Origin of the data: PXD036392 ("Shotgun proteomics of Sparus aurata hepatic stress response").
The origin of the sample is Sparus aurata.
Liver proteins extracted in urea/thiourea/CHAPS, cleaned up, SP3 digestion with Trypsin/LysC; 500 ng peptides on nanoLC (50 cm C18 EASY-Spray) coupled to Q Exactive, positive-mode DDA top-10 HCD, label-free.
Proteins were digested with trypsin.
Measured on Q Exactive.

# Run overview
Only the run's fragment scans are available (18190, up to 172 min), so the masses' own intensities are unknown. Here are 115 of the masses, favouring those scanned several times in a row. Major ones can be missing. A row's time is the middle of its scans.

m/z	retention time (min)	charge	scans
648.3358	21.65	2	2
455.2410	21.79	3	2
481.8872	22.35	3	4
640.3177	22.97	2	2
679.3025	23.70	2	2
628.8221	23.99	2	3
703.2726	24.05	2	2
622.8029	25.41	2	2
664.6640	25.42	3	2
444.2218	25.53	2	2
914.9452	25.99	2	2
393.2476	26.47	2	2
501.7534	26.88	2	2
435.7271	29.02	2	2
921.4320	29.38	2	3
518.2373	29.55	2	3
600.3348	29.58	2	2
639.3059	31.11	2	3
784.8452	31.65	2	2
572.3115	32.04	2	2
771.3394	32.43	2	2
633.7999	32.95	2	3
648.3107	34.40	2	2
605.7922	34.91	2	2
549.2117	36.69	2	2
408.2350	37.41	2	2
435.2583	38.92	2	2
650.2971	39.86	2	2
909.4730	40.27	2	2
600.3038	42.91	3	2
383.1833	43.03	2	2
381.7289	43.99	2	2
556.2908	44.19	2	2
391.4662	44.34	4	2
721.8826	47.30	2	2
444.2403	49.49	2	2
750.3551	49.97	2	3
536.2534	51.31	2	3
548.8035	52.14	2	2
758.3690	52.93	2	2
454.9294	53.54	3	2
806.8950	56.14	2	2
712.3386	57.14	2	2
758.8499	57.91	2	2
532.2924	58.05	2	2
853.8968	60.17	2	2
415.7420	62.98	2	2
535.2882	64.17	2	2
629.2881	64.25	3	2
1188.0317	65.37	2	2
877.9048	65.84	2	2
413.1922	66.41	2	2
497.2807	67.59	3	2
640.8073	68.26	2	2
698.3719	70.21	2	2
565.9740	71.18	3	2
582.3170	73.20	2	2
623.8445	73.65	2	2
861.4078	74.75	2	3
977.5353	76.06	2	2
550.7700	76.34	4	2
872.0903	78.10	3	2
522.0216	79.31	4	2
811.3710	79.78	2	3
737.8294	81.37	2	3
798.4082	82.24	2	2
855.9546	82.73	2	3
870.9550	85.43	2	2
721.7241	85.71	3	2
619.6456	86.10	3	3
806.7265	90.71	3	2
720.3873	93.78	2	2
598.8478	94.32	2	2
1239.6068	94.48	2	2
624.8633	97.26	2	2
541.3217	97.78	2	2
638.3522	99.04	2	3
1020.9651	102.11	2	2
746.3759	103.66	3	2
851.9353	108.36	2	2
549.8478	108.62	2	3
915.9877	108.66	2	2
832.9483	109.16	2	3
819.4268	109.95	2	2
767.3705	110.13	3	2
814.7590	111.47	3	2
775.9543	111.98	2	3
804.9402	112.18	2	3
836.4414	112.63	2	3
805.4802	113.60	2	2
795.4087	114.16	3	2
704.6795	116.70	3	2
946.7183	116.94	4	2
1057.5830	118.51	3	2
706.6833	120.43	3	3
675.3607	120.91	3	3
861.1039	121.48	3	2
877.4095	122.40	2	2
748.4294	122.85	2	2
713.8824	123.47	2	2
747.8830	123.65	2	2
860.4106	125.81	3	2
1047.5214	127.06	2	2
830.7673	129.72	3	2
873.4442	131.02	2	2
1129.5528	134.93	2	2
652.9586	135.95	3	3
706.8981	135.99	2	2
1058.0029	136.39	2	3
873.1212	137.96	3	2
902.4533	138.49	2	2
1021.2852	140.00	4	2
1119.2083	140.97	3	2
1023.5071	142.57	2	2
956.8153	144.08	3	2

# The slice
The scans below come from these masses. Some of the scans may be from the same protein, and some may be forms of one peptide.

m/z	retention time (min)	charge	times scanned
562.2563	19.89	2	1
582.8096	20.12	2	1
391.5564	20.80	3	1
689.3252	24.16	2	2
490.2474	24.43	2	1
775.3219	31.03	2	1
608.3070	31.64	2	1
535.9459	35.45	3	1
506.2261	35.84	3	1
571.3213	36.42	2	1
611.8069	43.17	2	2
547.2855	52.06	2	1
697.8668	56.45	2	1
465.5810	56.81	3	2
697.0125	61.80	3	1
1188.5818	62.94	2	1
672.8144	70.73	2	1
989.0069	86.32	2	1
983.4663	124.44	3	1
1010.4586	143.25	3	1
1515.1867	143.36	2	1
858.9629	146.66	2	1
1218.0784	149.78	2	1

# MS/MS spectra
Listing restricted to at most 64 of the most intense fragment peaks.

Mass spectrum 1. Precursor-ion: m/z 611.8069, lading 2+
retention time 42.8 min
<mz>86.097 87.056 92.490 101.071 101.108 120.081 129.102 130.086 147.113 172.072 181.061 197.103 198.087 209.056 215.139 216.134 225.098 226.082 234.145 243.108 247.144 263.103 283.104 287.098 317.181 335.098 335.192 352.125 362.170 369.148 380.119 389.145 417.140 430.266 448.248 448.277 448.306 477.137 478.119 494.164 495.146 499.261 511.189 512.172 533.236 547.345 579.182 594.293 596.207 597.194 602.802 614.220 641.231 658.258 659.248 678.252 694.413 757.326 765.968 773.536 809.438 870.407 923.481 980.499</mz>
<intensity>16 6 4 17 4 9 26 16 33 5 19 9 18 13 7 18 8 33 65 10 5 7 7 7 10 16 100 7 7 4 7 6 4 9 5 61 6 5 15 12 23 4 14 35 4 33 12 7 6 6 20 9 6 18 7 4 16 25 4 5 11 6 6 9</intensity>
Proposed peptides: {"QNGNDFVITSK": "99%"}
Source protein: Fatty acid-binding protein, liver-type (Q4QY75)
Ions assigned: 335.192 -> y3; 234.145 -> y2; 448.277 -> y4; 512.172 -> b5-NH3; 547.345 -> y5; 226.082 -> b2-NH3; 147.113 -> y1; 129.102 -> y1-H2O; 757.326 -> b7-H2O; 602.802 -> precursor-H2O^2; 216.134 -> y2-H2O; 658.258 -> b6-H2O; 101.071 -> a1; 86.097 -> L/I immonium; 130.086 -> y1-NH3; 694.413 -> y6; 511.189 -> b5-H2O; 809.438 -> y7; 243.108 -> b2; 317.181 -> y3-H2O; 430.266 -> y4-H2O; 980.499 -> y9; 120.081 -> F immonium; 225.098 -> b2-H2O; 659.248 -> b6-NH3; 283.104 -> b3-NH3; 362.170 -> int(DFV); 287.098 -> int(GND); 263.103 -> int(DF); 215.139 -> int(IT); 923.481 -> y8; 870.407 -> b8-H2O; 87.056 -> N immonium; 172.072 -> int(NG); 247.144 -> int(FV); 101.108 -> K immonium

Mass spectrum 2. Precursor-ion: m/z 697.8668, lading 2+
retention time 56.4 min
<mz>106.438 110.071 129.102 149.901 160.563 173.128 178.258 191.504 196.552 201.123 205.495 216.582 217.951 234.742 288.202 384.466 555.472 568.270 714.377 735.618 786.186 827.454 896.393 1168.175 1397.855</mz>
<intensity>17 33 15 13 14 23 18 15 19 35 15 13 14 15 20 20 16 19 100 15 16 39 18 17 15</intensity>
Proposed peptides: {"SLETHLPEAELR": "90%"}
Source protein: Beta-ureidopropionase (UPB1, A0A671XIF1)
Ions assigned: 714.377 -> y6; 827.454 -> y7; 201.123 -> b2; 110.071 -> H immonium; 173.128 -> a2; 288.202 -> y2; 568.270 -> b5

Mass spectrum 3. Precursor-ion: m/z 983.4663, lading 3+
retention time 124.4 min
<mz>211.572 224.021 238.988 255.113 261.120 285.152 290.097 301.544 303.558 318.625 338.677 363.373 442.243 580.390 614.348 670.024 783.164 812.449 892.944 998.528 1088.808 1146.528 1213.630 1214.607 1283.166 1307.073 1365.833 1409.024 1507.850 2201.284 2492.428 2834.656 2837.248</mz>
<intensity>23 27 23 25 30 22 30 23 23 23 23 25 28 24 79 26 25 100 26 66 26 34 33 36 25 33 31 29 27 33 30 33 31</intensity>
Proposed peptides: {"SSISLTSTGTC(+57.02)MDEPPARSSAEHVSRGK": "60%", "anything else": "40%"}
Source protein: Uncharacterized LOC115580887 (LOC115580887, A0A671YLH9), if the peptide is right
Ions assigned: 812.449 -> y7; 1213.630 -> y11; 442.243 -> y8^2

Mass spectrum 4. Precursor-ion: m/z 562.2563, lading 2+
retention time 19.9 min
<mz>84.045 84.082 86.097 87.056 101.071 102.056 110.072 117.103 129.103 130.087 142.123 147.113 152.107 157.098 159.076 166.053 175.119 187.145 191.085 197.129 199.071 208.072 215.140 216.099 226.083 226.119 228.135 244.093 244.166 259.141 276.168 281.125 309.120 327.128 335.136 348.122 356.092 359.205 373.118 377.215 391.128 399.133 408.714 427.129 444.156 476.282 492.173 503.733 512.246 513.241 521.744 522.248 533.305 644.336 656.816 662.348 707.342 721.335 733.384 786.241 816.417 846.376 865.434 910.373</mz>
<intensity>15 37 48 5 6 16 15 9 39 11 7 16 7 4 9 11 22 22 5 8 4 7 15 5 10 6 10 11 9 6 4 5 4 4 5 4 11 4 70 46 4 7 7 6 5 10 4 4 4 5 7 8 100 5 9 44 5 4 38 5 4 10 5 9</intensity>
Proposed peptides: {"ENM(+15.99)AEGVTTR": "99%"}
Source protein: Protein kinase C (PRKCA, A0A671UE76)
Ions assigned: 533.305 -> y5; 373.118 -> b3-H2O; 377.215 -> y3; 662.348 -> y6; 129.103 -> int(GV-CO); 733.384 -> y7; 175.119 -> y1; 102.056 -> a1; 84.045 -> E-H2O immonium; 244.093 -> b2; 226.083 -> b2-H2O; 476.282 -> y4; 259.141 -> y2-NH3; 644.336 -> y6-H2O; 87.056 -> N immonium; 444.156 -> b4-H2O; 216.099 -> a2; 327.128 -> b3-CH4SO; 348.122 -> int(M(+15.99)AE); 816.417 -> y8-CH4SO; 276.168 -> y2; 359.205 -> y3-H2O; 391.128 -> b3; 157.098 -> int(GV)

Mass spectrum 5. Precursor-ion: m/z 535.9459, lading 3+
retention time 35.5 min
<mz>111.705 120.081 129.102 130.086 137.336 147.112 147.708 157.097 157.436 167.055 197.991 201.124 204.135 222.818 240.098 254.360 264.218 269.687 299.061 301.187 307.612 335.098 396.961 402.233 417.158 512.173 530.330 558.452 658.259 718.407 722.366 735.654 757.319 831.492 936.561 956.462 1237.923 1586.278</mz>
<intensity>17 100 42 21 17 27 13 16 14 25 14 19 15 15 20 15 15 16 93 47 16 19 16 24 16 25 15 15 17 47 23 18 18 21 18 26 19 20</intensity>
Against scan 1, the neutral mass is about 383.22 Da heavier. Shared peaks include that scan's y1. Shifted by that mass: scan 1's y3 to 718.407 (y7 here), y4 to 831.492 (y8 here).
Proposed peptides: {"QNGNDFVITSKTPGK": "99%"}
Source protein: Fatty acid-binding protein, liver-type (Q4QY75)
Ions assigned: 120.081 -> F immonium; 301.187 -> y3; 718.407 -> y7; 129.102 -> y1-H2O; 147.112 -> y1; 512.173 -> b5-NH3; 402.233 -> y4; 831.492 -> y8; 130.086 -> y1-NH3; 757.319 -> b7-H2O; 658.259 -> b6-H2O; 530.330 -> y5; 204.135 -> y2

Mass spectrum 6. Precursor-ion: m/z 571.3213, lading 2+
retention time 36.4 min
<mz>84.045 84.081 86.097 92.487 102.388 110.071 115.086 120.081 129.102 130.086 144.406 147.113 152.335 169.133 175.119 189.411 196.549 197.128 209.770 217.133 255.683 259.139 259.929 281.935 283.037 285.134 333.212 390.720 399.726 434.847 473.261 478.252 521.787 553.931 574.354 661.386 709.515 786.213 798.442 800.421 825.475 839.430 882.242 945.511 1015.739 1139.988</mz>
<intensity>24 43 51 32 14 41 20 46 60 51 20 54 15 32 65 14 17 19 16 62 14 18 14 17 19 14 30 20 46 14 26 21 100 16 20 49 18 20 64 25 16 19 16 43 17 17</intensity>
Proposed peptides: {"VPFHSLQSVK": "99%"}
Source protein: Carboxypeptidase A1 (CPA1, A0A671V097)
Ions assigned: 521.787 -> y9^2; 798.442 -> y7; 129.102 -> y1-H2O; 147.113 -> y1; 86.097 -> L/I immonium; 130.086 -> y1-NH3; 661.386 -> y6; 399.726 -> y7^2; 120.081 -> F immonium; 84.081 -> K-NH3 immonium; 945.511 -> y8; 110.071 -> H immonium; 169.133 -> a2; 333.212 -> y3; 473.261 -> y8^2; 84.045 -> Q-NH3 immonium; 574.354 -> y5; 390.720 -> y7-H2O^2; 197.128 -> b2; 285.134 -> int(FH)

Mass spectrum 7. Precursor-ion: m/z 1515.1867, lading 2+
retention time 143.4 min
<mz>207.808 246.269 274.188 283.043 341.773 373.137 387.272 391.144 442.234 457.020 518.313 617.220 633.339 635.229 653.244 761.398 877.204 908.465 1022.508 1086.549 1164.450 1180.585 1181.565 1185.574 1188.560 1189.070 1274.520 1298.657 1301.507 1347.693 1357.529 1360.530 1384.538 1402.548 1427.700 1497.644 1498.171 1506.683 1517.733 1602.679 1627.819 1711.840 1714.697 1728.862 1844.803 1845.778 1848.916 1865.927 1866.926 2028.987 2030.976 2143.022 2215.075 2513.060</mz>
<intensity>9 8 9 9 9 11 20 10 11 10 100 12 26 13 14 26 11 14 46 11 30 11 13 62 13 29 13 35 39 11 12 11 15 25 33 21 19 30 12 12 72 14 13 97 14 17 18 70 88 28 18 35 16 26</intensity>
Proposed peptides: {"STDSFDYANYHTISEIYNFQDMLVR": "99%"}
Source protein: Carboxypeptidase A1 (CPA1, A0A671V097)
Ions assigned: 518.313 -> y4; 1728.862 -> y14; 1866.926 -> y15 iso1; 1627.819 -> y13; 1865.927 -> y15; 1185.574 -> y9; 1022.508 -> y8; 1301.507 -> b11; 1298.657 -> y10; 2143.022 -> y17; 1427.700 -> y11; 1164.450 -> b10; 1506.683 -> precursor-NH3^2; 1189.070 -> y19^2; 2028.987 -> y16; 761.398 -> y6; 633.339 -> y5; 1402.548 -> b12; 387.272 -> y3; 1384.538 -> b12-H2O; 908.465 -> y7; 1844.803 -> b16; 1711.840 -> y14-NH3; 653.244 -> b6; 635.229 -> b6-H2O; 1714.697 -> b15-NH3; 1602.679 -> b14; 373.137 -> b4-H2O; 391.144 -> b4; 274.188 -> y2

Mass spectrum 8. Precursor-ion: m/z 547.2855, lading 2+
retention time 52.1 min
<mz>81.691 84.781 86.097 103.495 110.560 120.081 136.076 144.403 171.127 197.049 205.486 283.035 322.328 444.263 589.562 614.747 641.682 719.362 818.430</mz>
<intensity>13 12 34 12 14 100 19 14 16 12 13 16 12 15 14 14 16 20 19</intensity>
Proposed peptides: {"FQVSTELNR": "70%", "anything else": "30%"}
Source protein: asparaginase (ASPG, A0A671UXT4), if the peptide is right
Ions assigned: 120.081 -> F immonium; 86.097 -> L/I immonium; 719.362 -> y6; 818.430 -> y7

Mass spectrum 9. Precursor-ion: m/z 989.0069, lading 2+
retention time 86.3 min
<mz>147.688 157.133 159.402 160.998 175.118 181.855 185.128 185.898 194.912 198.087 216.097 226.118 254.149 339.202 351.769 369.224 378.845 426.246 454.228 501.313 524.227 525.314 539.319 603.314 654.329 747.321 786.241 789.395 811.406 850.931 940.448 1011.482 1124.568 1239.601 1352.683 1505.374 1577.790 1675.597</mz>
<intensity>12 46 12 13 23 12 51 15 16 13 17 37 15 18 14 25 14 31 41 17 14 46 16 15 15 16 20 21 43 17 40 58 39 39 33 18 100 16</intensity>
Proposed peptides: {"ALSQPQLDLAEGNDVGPPR": "99%"}
Source protein: asparaginase (ASPG, A0A671UXT4)
Ions assigned: 1577.790 -> y15; 1011.482 -> y10; 185.128 -> b2; 157.133 -> a2; 525.314 -> y5; 811.406 -> y8; 454.228 -> int(PQLD); 940.448 -> y9; 1124.568 -> y11; 1239.601 -> y12; 226.118 -> int(QP); 1352.683 -> y13; 426.246 -> y4; 369.224 -> y3; 175.118 -> y1; 789.395 -> y15^2; 339.202 -> int(PQL); 216.097 -> int(SQ); 254.149 -> b3-H2O; 198.087 -> int(SQ-H2O)

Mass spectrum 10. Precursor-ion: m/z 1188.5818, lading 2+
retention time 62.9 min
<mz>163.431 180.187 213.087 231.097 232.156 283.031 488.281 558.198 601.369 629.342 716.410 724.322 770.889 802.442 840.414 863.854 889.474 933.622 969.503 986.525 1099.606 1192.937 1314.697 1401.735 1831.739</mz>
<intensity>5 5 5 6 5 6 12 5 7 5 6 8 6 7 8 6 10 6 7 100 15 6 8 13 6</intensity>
Proposed peptides: {"VITETDNSDSSQLPSSNLNQVK": "90%"}
Source protein: Protein kinase C (PRKCA, A0A671UE76)
Ions assigned: 986.525 -> y9; 1099.606 -> y10; 1401.735 -> y13; 488.281 -> y4; 889.474 -> y8; 1314.697 -> y12; 969.503 -> y9-NH3; 601.369 -> y5; 802.442 -> y7; 231.097 -> int(TE); 213.087 -> int(TE-H2O)

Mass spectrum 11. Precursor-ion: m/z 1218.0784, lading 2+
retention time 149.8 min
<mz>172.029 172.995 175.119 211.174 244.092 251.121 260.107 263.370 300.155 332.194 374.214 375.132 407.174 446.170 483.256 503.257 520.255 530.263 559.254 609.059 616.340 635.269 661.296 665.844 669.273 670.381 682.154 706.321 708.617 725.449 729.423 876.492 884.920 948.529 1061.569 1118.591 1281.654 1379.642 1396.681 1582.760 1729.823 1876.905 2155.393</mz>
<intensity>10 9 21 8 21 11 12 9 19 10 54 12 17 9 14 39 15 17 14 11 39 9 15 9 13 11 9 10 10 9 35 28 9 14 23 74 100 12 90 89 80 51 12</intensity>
Proposed peptides: {"LADAGMFFWDYGNAFLLEAQR": "99%"}
Source protein: Urocanate hydratase (UROC1, A0A671VXR9)
Ions assigned: 1281.654 -> y11; 1396.681 -> y12; 1582.760 -> y13; 1729.823 -> y14; 1118.591 -> y10; 374.214 -> y3; 1876.905 -> y15; 503.257 -> y4; 616.340 -> y5; 729.423 -> y6; 876.492 -> y7; 1061.569 -> y9; 244.092 -> int(DAG); 175.119 -> y1; 300.155 -> b3; 407.174 -> int(AGMF); 559.254 -> b6; 375.132 -> int(DAGM); 260.107 -> int(AGM); 332.194 -> int(AFL); 706.321 -> b7

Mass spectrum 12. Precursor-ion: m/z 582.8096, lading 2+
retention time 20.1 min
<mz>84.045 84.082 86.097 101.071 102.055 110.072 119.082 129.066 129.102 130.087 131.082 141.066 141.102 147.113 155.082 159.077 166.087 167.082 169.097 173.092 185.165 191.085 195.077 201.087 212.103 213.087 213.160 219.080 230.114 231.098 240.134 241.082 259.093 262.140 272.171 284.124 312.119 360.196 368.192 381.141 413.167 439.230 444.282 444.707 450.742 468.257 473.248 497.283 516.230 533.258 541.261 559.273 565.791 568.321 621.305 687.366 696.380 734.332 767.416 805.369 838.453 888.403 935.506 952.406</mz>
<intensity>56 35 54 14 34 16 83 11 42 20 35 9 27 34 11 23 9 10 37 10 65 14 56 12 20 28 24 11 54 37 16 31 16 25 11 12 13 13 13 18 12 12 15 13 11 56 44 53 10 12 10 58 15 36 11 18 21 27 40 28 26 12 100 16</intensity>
Proposed peptides: {"TQPAAQAPQPR": "99%"}
Source protein: 3-phosphoinositide-dependent protein kinase 1 (PDPK1, A0A671WI52)
Ions assigned: 935.506 -> y9; 468.257 -> y9^2; 84.045 -> Q-NH3 immonium; 230.114 -> b2; 497.283 -> y4; 767.416 -> y7; 568.321 -> y5; 213.087 -> b2-NH3; 838.453 -> y8; 696.380 -> y6; 212.103 -> b2-H2O; 240.134 -> int(PAA); 101.071 -> Q immonium; 368.192 -> int(QPAA); 439.230 -> int(PAAQA); 272.171 -> y2

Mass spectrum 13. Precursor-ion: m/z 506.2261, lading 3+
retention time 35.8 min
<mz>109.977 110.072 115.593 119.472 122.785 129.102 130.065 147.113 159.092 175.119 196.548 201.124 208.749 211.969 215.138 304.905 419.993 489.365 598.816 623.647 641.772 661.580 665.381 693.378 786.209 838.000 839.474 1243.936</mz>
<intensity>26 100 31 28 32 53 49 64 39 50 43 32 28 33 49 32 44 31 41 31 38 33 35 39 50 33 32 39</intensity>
Proposed peptides: unassigned

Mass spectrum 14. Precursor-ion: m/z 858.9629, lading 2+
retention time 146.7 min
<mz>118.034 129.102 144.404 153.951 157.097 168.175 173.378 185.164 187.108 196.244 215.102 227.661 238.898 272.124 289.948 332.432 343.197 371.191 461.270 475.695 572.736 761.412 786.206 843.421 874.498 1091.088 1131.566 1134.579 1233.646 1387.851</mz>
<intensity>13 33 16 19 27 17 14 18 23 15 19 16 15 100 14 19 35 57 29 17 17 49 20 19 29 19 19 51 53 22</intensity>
Proposed peptides: {"GVDVIVEMLSNVNLSK": "99%"}
Source protein: Crystallin, zeta (quinone reductase) (CRYZ, A0A671VR93)
Ions assigned: 272.124 -> b3; 371.191 -> b4; 1233.646 -> y11; 1134.579 -> y10; 761.412 -> y7; 343.197 -> a4; 129.102 -> a2; 874.498 -> y8; 461.270 -> y4; 157.097 -> b2; 187.108 -> int(VD-CO); 843.421 -> b8; 215.102 -> int(VD)

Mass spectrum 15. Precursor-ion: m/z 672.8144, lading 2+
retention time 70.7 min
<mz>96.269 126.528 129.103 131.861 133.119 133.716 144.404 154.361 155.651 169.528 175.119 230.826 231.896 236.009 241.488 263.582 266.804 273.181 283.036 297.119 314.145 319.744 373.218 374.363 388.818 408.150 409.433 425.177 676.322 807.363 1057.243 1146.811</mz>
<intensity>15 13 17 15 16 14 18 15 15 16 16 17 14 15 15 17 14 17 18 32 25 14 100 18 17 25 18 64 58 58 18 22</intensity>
Proposed peptides: {"(-17.03)-QANQLMSTDPTR": "99%"}
Source protein: Urocanate hydratase (UROC1, A0A671VXR9)
Ions assigned: 373.218 -> y3; 425.177 -> b4; 676.322 -> y6; 807.363 -> y7; 297.119 -> b3; 408.150 -> b4-NH3; 314.145 -> int(ANQ); 175.119 -> y1

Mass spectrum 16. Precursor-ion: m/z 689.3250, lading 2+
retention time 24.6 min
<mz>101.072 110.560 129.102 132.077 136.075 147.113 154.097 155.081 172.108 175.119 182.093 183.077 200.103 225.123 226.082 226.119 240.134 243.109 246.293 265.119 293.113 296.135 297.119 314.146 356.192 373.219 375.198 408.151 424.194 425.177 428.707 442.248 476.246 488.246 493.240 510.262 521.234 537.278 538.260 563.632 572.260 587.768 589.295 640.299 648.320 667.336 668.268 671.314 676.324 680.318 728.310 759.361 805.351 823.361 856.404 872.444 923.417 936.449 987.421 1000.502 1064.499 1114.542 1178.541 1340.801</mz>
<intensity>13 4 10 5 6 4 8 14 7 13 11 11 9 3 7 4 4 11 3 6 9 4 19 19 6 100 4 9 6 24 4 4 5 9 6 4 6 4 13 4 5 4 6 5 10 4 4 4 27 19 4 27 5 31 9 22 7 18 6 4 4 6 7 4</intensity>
Against scan 15, the neutral mass is about 33.02 Da heavier. Shared peaks include that scan's y1, y3 and y6.
Proposed peptides: {"QANQLM(+15.99)STDPTR": "99%"}
Source protein: Urocanate hydratase (UROC1, A0A671VXR9)
Ions assigned: 373.219 -> y3; 823.361 -> y7; 676.324 -> y6; 759.361 -> y7-CH4SO; 425.177 -> b4-NH3; 872.444 -> y8-CH4SO; 314.146 -> b3; 297.119 -> b3-NH3; 680.318 -> precursor-H2O^2; 936.449 -> y8; 538.260 -> b5-NH3; 101.072 -> a1; 175.119 -> y1; 243.109 -> int(NQ); 182.093 -> b2-H2O; 183.077 -> b2-NH3; 488.246 -> y4; 200.103 -> b2; 172.108 -> a2; 1178.541 -> y10; 1114.542 -> y10-CH4SO; 424.194 -> b4-H2O; 356.192 -> y3-NH3; 987.421 -> b9-H2O; 589.295 -> y5; 805.351 -> y7-H2O; 1064.499 -> y9; 537.278 -> b5-H2O; 296.135 -> b3-H2O; 1000.502 -> y9-CH4SO

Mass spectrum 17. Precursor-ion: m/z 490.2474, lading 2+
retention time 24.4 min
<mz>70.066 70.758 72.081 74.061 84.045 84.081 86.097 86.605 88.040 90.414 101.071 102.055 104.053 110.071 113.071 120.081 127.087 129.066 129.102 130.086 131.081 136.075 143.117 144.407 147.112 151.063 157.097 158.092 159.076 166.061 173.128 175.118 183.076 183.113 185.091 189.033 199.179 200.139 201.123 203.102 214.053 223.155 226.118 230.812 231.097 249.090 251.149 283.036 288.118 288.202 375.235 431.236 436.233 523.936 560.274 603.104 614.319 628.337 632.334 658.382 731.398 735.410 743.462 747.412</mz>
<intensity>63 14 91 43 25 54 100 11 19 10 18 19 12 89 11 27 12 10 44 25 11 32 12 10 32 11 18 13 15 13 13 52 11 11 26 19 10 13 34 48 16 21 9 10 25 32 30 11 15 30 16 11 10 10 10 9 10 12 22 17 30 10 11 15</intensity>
Proposed peptides: {"TM(+15.99)VQESLR": "98%"}
Source protein: Urocanate hydratase (UROC1, A0A671VXR9)
Ions assigned: 86.097 -> L/I immonium; 72.081 -> V immonium; 175.118 -> y1; 74.061 -> a1; 249.090 -> b2; 731.398 -> y6; 288.202 -> y2; 185.091 -> b2-CH4SO; 84.045 -> E-H2O immonium; 632.334 -> y5; 102.055 -> E immonium; 101.071 -> Q immonium; 375.235 -> y3; 158.092 -> y1-NH3; 104.053 -> M immonium; 614.319 -> y5-H2O

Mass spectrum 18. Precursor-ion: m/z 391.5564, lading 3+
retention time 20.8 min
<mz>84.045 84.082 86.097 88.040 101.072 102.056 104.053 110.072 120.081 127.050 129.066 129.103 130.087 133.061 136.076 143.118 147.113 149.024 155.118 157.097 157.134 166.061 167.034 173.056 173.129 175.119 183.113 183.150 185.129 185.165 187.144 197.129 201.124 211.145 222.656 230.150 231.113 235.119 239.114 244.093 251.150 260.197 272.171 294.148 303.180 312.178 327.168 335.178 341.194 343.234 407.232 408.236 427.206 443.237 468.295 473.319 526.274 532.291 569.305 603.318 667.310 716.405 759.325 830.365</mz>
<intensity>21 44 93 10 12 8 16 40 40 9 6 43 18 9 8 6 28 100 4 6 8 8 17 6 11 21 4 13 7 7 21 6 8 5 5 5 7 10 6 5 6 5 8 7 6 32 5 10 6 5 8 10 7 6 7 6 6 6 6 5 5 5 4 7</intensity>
Proposed peptides: {"VPHTVIVDHR": "70%", "anything else": "30%"}
Source protein: Sushi domain-containing protein (A0A671UK80), if the peptide is right
Ions assigned: 86.097 -> L/I immonium; 110.072 -> H immonium; 312.178 -> y2; 175.119 -> y1; 88.040 -> D immonium; 427.206 -> y3; 197.129 -> b2; 526.274 -> y4

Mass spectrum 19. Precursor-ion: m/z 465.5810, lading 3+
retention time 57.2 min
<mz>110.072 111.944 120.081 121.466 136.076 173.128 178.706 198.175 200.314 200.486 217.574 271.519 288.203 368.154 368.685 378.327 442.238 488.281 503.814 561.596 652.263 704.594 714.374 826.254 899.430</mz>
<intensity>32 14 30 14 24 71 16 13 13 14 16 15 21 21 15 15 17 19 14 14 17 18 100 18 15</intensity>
Proposed peptides: {"SLETHLPEAELR": "90%"}
Source protein: Beta-ureidopropionase (UPB1, A0A671XIF1)
Ions assigned: 714.374 -> y6; 173.128 -> a2; 110.072 -> H immonium; 288.203 -> y2; 368.154 -> int(ETH); 488.281 -> y4

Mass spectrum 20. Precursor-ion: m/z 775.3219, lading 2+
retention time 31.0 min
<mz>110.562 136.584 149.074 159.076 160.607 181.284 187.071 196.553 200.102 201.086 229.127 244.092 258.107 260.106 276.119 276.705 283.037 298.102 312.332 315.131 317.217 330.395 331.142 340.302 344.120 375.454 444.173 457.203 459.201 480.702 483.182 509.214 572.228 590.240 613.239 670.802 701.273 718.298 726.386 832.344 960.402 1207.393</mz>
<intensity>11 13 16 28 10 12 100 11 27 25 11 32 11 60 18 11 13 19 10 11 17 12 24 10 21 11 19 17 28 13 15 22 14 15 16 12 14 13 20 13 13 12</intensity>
Proposed peptides: {"MQAQMQNQGAGEGEA": "99%"}
Source protein: Septin (SEPTIN2, A0A671XN93)
Ions assigned: 260.106 -> b2; 244.092 -> int(GEG); 459.201 -> b4; 201.086 -> y2-H2O; 331.142 -> b3; 444.173 -> y5-H2O; 276.119 -> y3; 590.240 -> b5; 572.228 -> b5-H2O; 701.273 -> b6-NH3; 832.344 -> b7; 718.298 -> b6; 960.402 -> b8; 258.107 -> y3-H2O; 315.131 -> int(GAGE)

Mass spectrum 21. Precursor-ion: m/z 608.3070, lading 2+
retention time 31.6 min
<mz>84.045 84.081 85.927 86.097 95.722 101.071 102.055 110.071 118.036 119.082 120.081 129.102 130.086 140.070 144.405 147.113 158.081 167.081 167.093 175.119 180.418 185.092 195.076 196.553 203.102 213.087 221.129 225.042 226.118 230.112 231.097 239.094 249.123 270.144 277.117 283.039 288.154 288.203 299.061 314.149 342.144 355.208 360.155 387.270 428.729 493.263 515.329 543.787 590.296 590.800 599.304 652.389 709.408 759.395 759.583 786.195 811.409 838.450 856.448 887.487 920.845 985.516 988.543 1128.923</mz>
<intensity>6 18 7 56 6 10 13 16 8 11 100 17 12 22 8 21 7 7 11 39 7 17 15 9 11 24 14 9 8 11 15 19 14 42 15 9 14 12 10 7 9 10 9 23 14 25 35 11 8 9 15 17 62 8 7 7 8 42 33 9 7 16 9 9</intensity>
Proposed peptides: {"ETFEGHQVLR": "99%"}
Source protein: a variant or close relative of Carboxypeptidase A1 (CPA1, A0A671V097)
Ions assigned: 120.081 -> F immonium; 709.408 -> y6; 86.097 -> L/I immonium; 838.450 -> y7; 175.119 -> y1; 515.329 -> y4; 493.263 -> y8^2; 213.087 -> b2-H2O; 387.270 -> y3; 652.389 -> y5; 110.071 -> H immonium; 985.516 -> y8; 599.304 -> precursor-H2O^2; 231.097 -> b2; 277.117 -> int(FE); 249.123 -> int(TF); 221.129 -> int(TF-CO); 102.055 -> a1; 288.203 -> y2; 543.787 -> y9^2; 203.102 -> a2; 355.208 -> y6^2; 101.071 -> Q immonium; 360.155 -> b3-H2O; 342.144 -> b6-H2O^2; 84.045 -> E-H2O immonium

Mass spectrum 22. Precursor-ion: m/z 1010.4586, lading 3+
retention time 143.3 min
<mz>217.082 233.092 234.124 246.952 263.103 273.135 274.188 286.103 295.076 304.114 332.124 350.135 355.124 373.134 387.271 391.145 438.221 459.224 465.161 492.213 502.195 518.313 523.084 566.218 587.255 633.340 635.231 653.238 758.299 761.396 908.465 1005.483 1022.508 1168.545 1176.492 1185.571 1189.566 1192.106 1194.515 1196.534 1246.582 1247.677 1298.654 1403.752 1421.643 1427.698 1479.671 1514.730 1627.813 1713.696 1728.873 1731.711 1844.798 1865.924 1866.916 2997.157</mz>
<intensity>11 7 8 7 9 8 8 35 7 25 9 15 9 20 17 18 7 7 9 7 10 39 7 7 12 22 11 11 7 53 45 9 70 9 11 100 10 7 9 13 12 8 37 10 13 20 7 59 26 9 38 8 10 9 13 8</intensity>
Same neutral mass as scan 7, at another charge and at about the same time. Recurring here: scan 7's y7, y8, y9, y10, y11, y13, y14 and y15.
Proposed peptides: {"STDSFDYANYHTISEIYNFQDMLVR": "99%"}
Source protein: Carboxypeptidase A1 (CPA1, A0A671V097)
Ions assigned: 1185.571 -> y9; 1022.508 -> y8; 1514.730 -> y12; 761.396 -> y6; 908.465 -> y7; 518.313 -> y4; 1728.873 -> y14; 1298.654 -> y10; 286.103 -> b3-H2O; 1627.813 -> y13; 304.114 -> b3; 633.340 -> y5; 1427.698 -> y11; 373.134 -> b4-H2O; 391.145 -> b4; 387.271 -> y3; 350.135 -> int(DSF); 1866.916 -> y15 iso1; 1246.582 -> y20^2; 635.231 -> b6-H2O; 653.238 -> b6; 217.082 -> int(TD); 1844.798 -> b16; 1168.545 -> y9-NH3; 1865.924 -> y15; 263.103 -> int(FD); 1713.696 -> b15-H2O; 332.124 -> int(DSF-H2O); 1005.483 -> y8-NH3; 465.161 -> int(DSFD); 274.188 -> y2; 1731.711 -> b15; 459.224 -> int(DMLV)

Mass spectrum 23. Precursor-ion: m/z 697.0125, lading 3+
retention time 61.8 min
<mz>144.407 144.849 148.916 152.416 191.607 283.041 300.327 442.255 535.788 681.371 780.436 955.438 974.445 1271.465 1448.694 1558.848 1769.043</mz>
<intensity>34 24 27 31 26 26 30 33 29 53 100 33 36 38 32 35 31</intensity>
Proposed peptides: {"LPHGYIVPEQDQYATETK": "60%", "anything else": "40%"}
Source protein: Sushi domain-containing protein (A0A671UK80), if the peptide is right
Ions assigned: 780.436 -> b7; 681.371 -> b6; 955.438 -> y8

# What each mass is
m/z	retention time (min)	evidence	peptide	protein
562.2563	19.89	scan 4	ENM(+15.99)AEGVTTR	PRKCA
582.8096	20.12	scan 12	TQPAAQAPQPR	PDPK1
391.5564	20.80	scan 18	VPHTVIVDHR (uncertain)	Sushi domain-containing protein (A0A671UK80), if the peptide is right
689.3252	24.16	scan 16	QANQLM(+15.99)STDPTR	UROC1
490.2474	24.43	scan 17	TM(+15.99)VQESLR	UROC1
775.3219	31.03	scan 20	MQAQMQNQGAGEGEA	SEPTIN2
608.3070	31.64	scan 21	ETFEGHQVLR	a variant or close relative of CPA1
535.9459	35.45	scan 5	QNGNDFVITSKTPGK	Fatty acid-binding protein, liver-type (Q4QY75)
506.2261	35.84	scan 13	not assigned	-
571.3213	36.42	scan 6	VPFHSLQSVK	CPA1
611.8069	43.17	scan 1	QNGNDFVITSK	Fatty acid-binding protein, liver-type (Q4QY75)
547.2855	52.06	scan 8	FQVSTELNR (uncertain)	ASPG, if the peptide is right
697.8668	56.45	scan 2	SLETHLPEAELR	UPB1
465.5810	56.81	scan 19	SLETHLPEAELR	UPB1
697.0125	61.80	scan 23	LPHGYIVPEQDQYATETK (uncertain)	Sushi domain-containing protein (A0A671UK80), if the peptide is right
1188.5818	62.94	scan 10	VITETDNSDSSQLPSSNLNQVK	PRKCA
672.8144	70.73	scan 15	(-17.03)-QANQLMSTDPTR	UROC1
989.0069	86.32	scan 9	ALSQPQLDLAEGNDVGPPR	ASPG
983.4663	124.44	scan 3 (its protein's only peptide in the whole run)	SSISLTSTGTC(+57.02)MDEPPARSSAEHVSRGK (uncertain)	Uncharacterized LOC115580887 (A0A671YLH9), if the peptide is right (rests on one peptide)
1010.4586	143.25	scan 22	STDSFDYANYHTISEIYNFQDMLVR	CPA1
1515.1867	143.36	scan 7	STDSFDYANYHTISEIYNFQDMLVR	CPA1
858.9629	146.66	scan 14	GVDVIVEMLSNVNLSK	CRYZ
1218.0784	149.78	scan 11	LADAGMFFWDYGNAFLLEAQR	UROC1

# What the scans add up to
- Scans 1 and 5: 2 peptides of Fatty acid-binding protein, liver-type (Q4QY75). These scans cover residues 43-57 of its 126 residues.
- Scans 4 and 10: 2 peptides of Protein kinase C (PRKCA, A0A671UE76). These scans cover residues 330-351 and 503-512 of its 695 residues.
- Scans 6, 7, 21 and 22: 3 peptides of Carboxypeptidase A1 (CPA1, A0A671V097) or of its close relatives.
- Scans 11, 15, 16 and 17: 3 peptides of Urocanate hydratase (UROC1, A0A671VXR9). These scans cover residues 379-390, 393-400 and 409-429 of its 691 residues.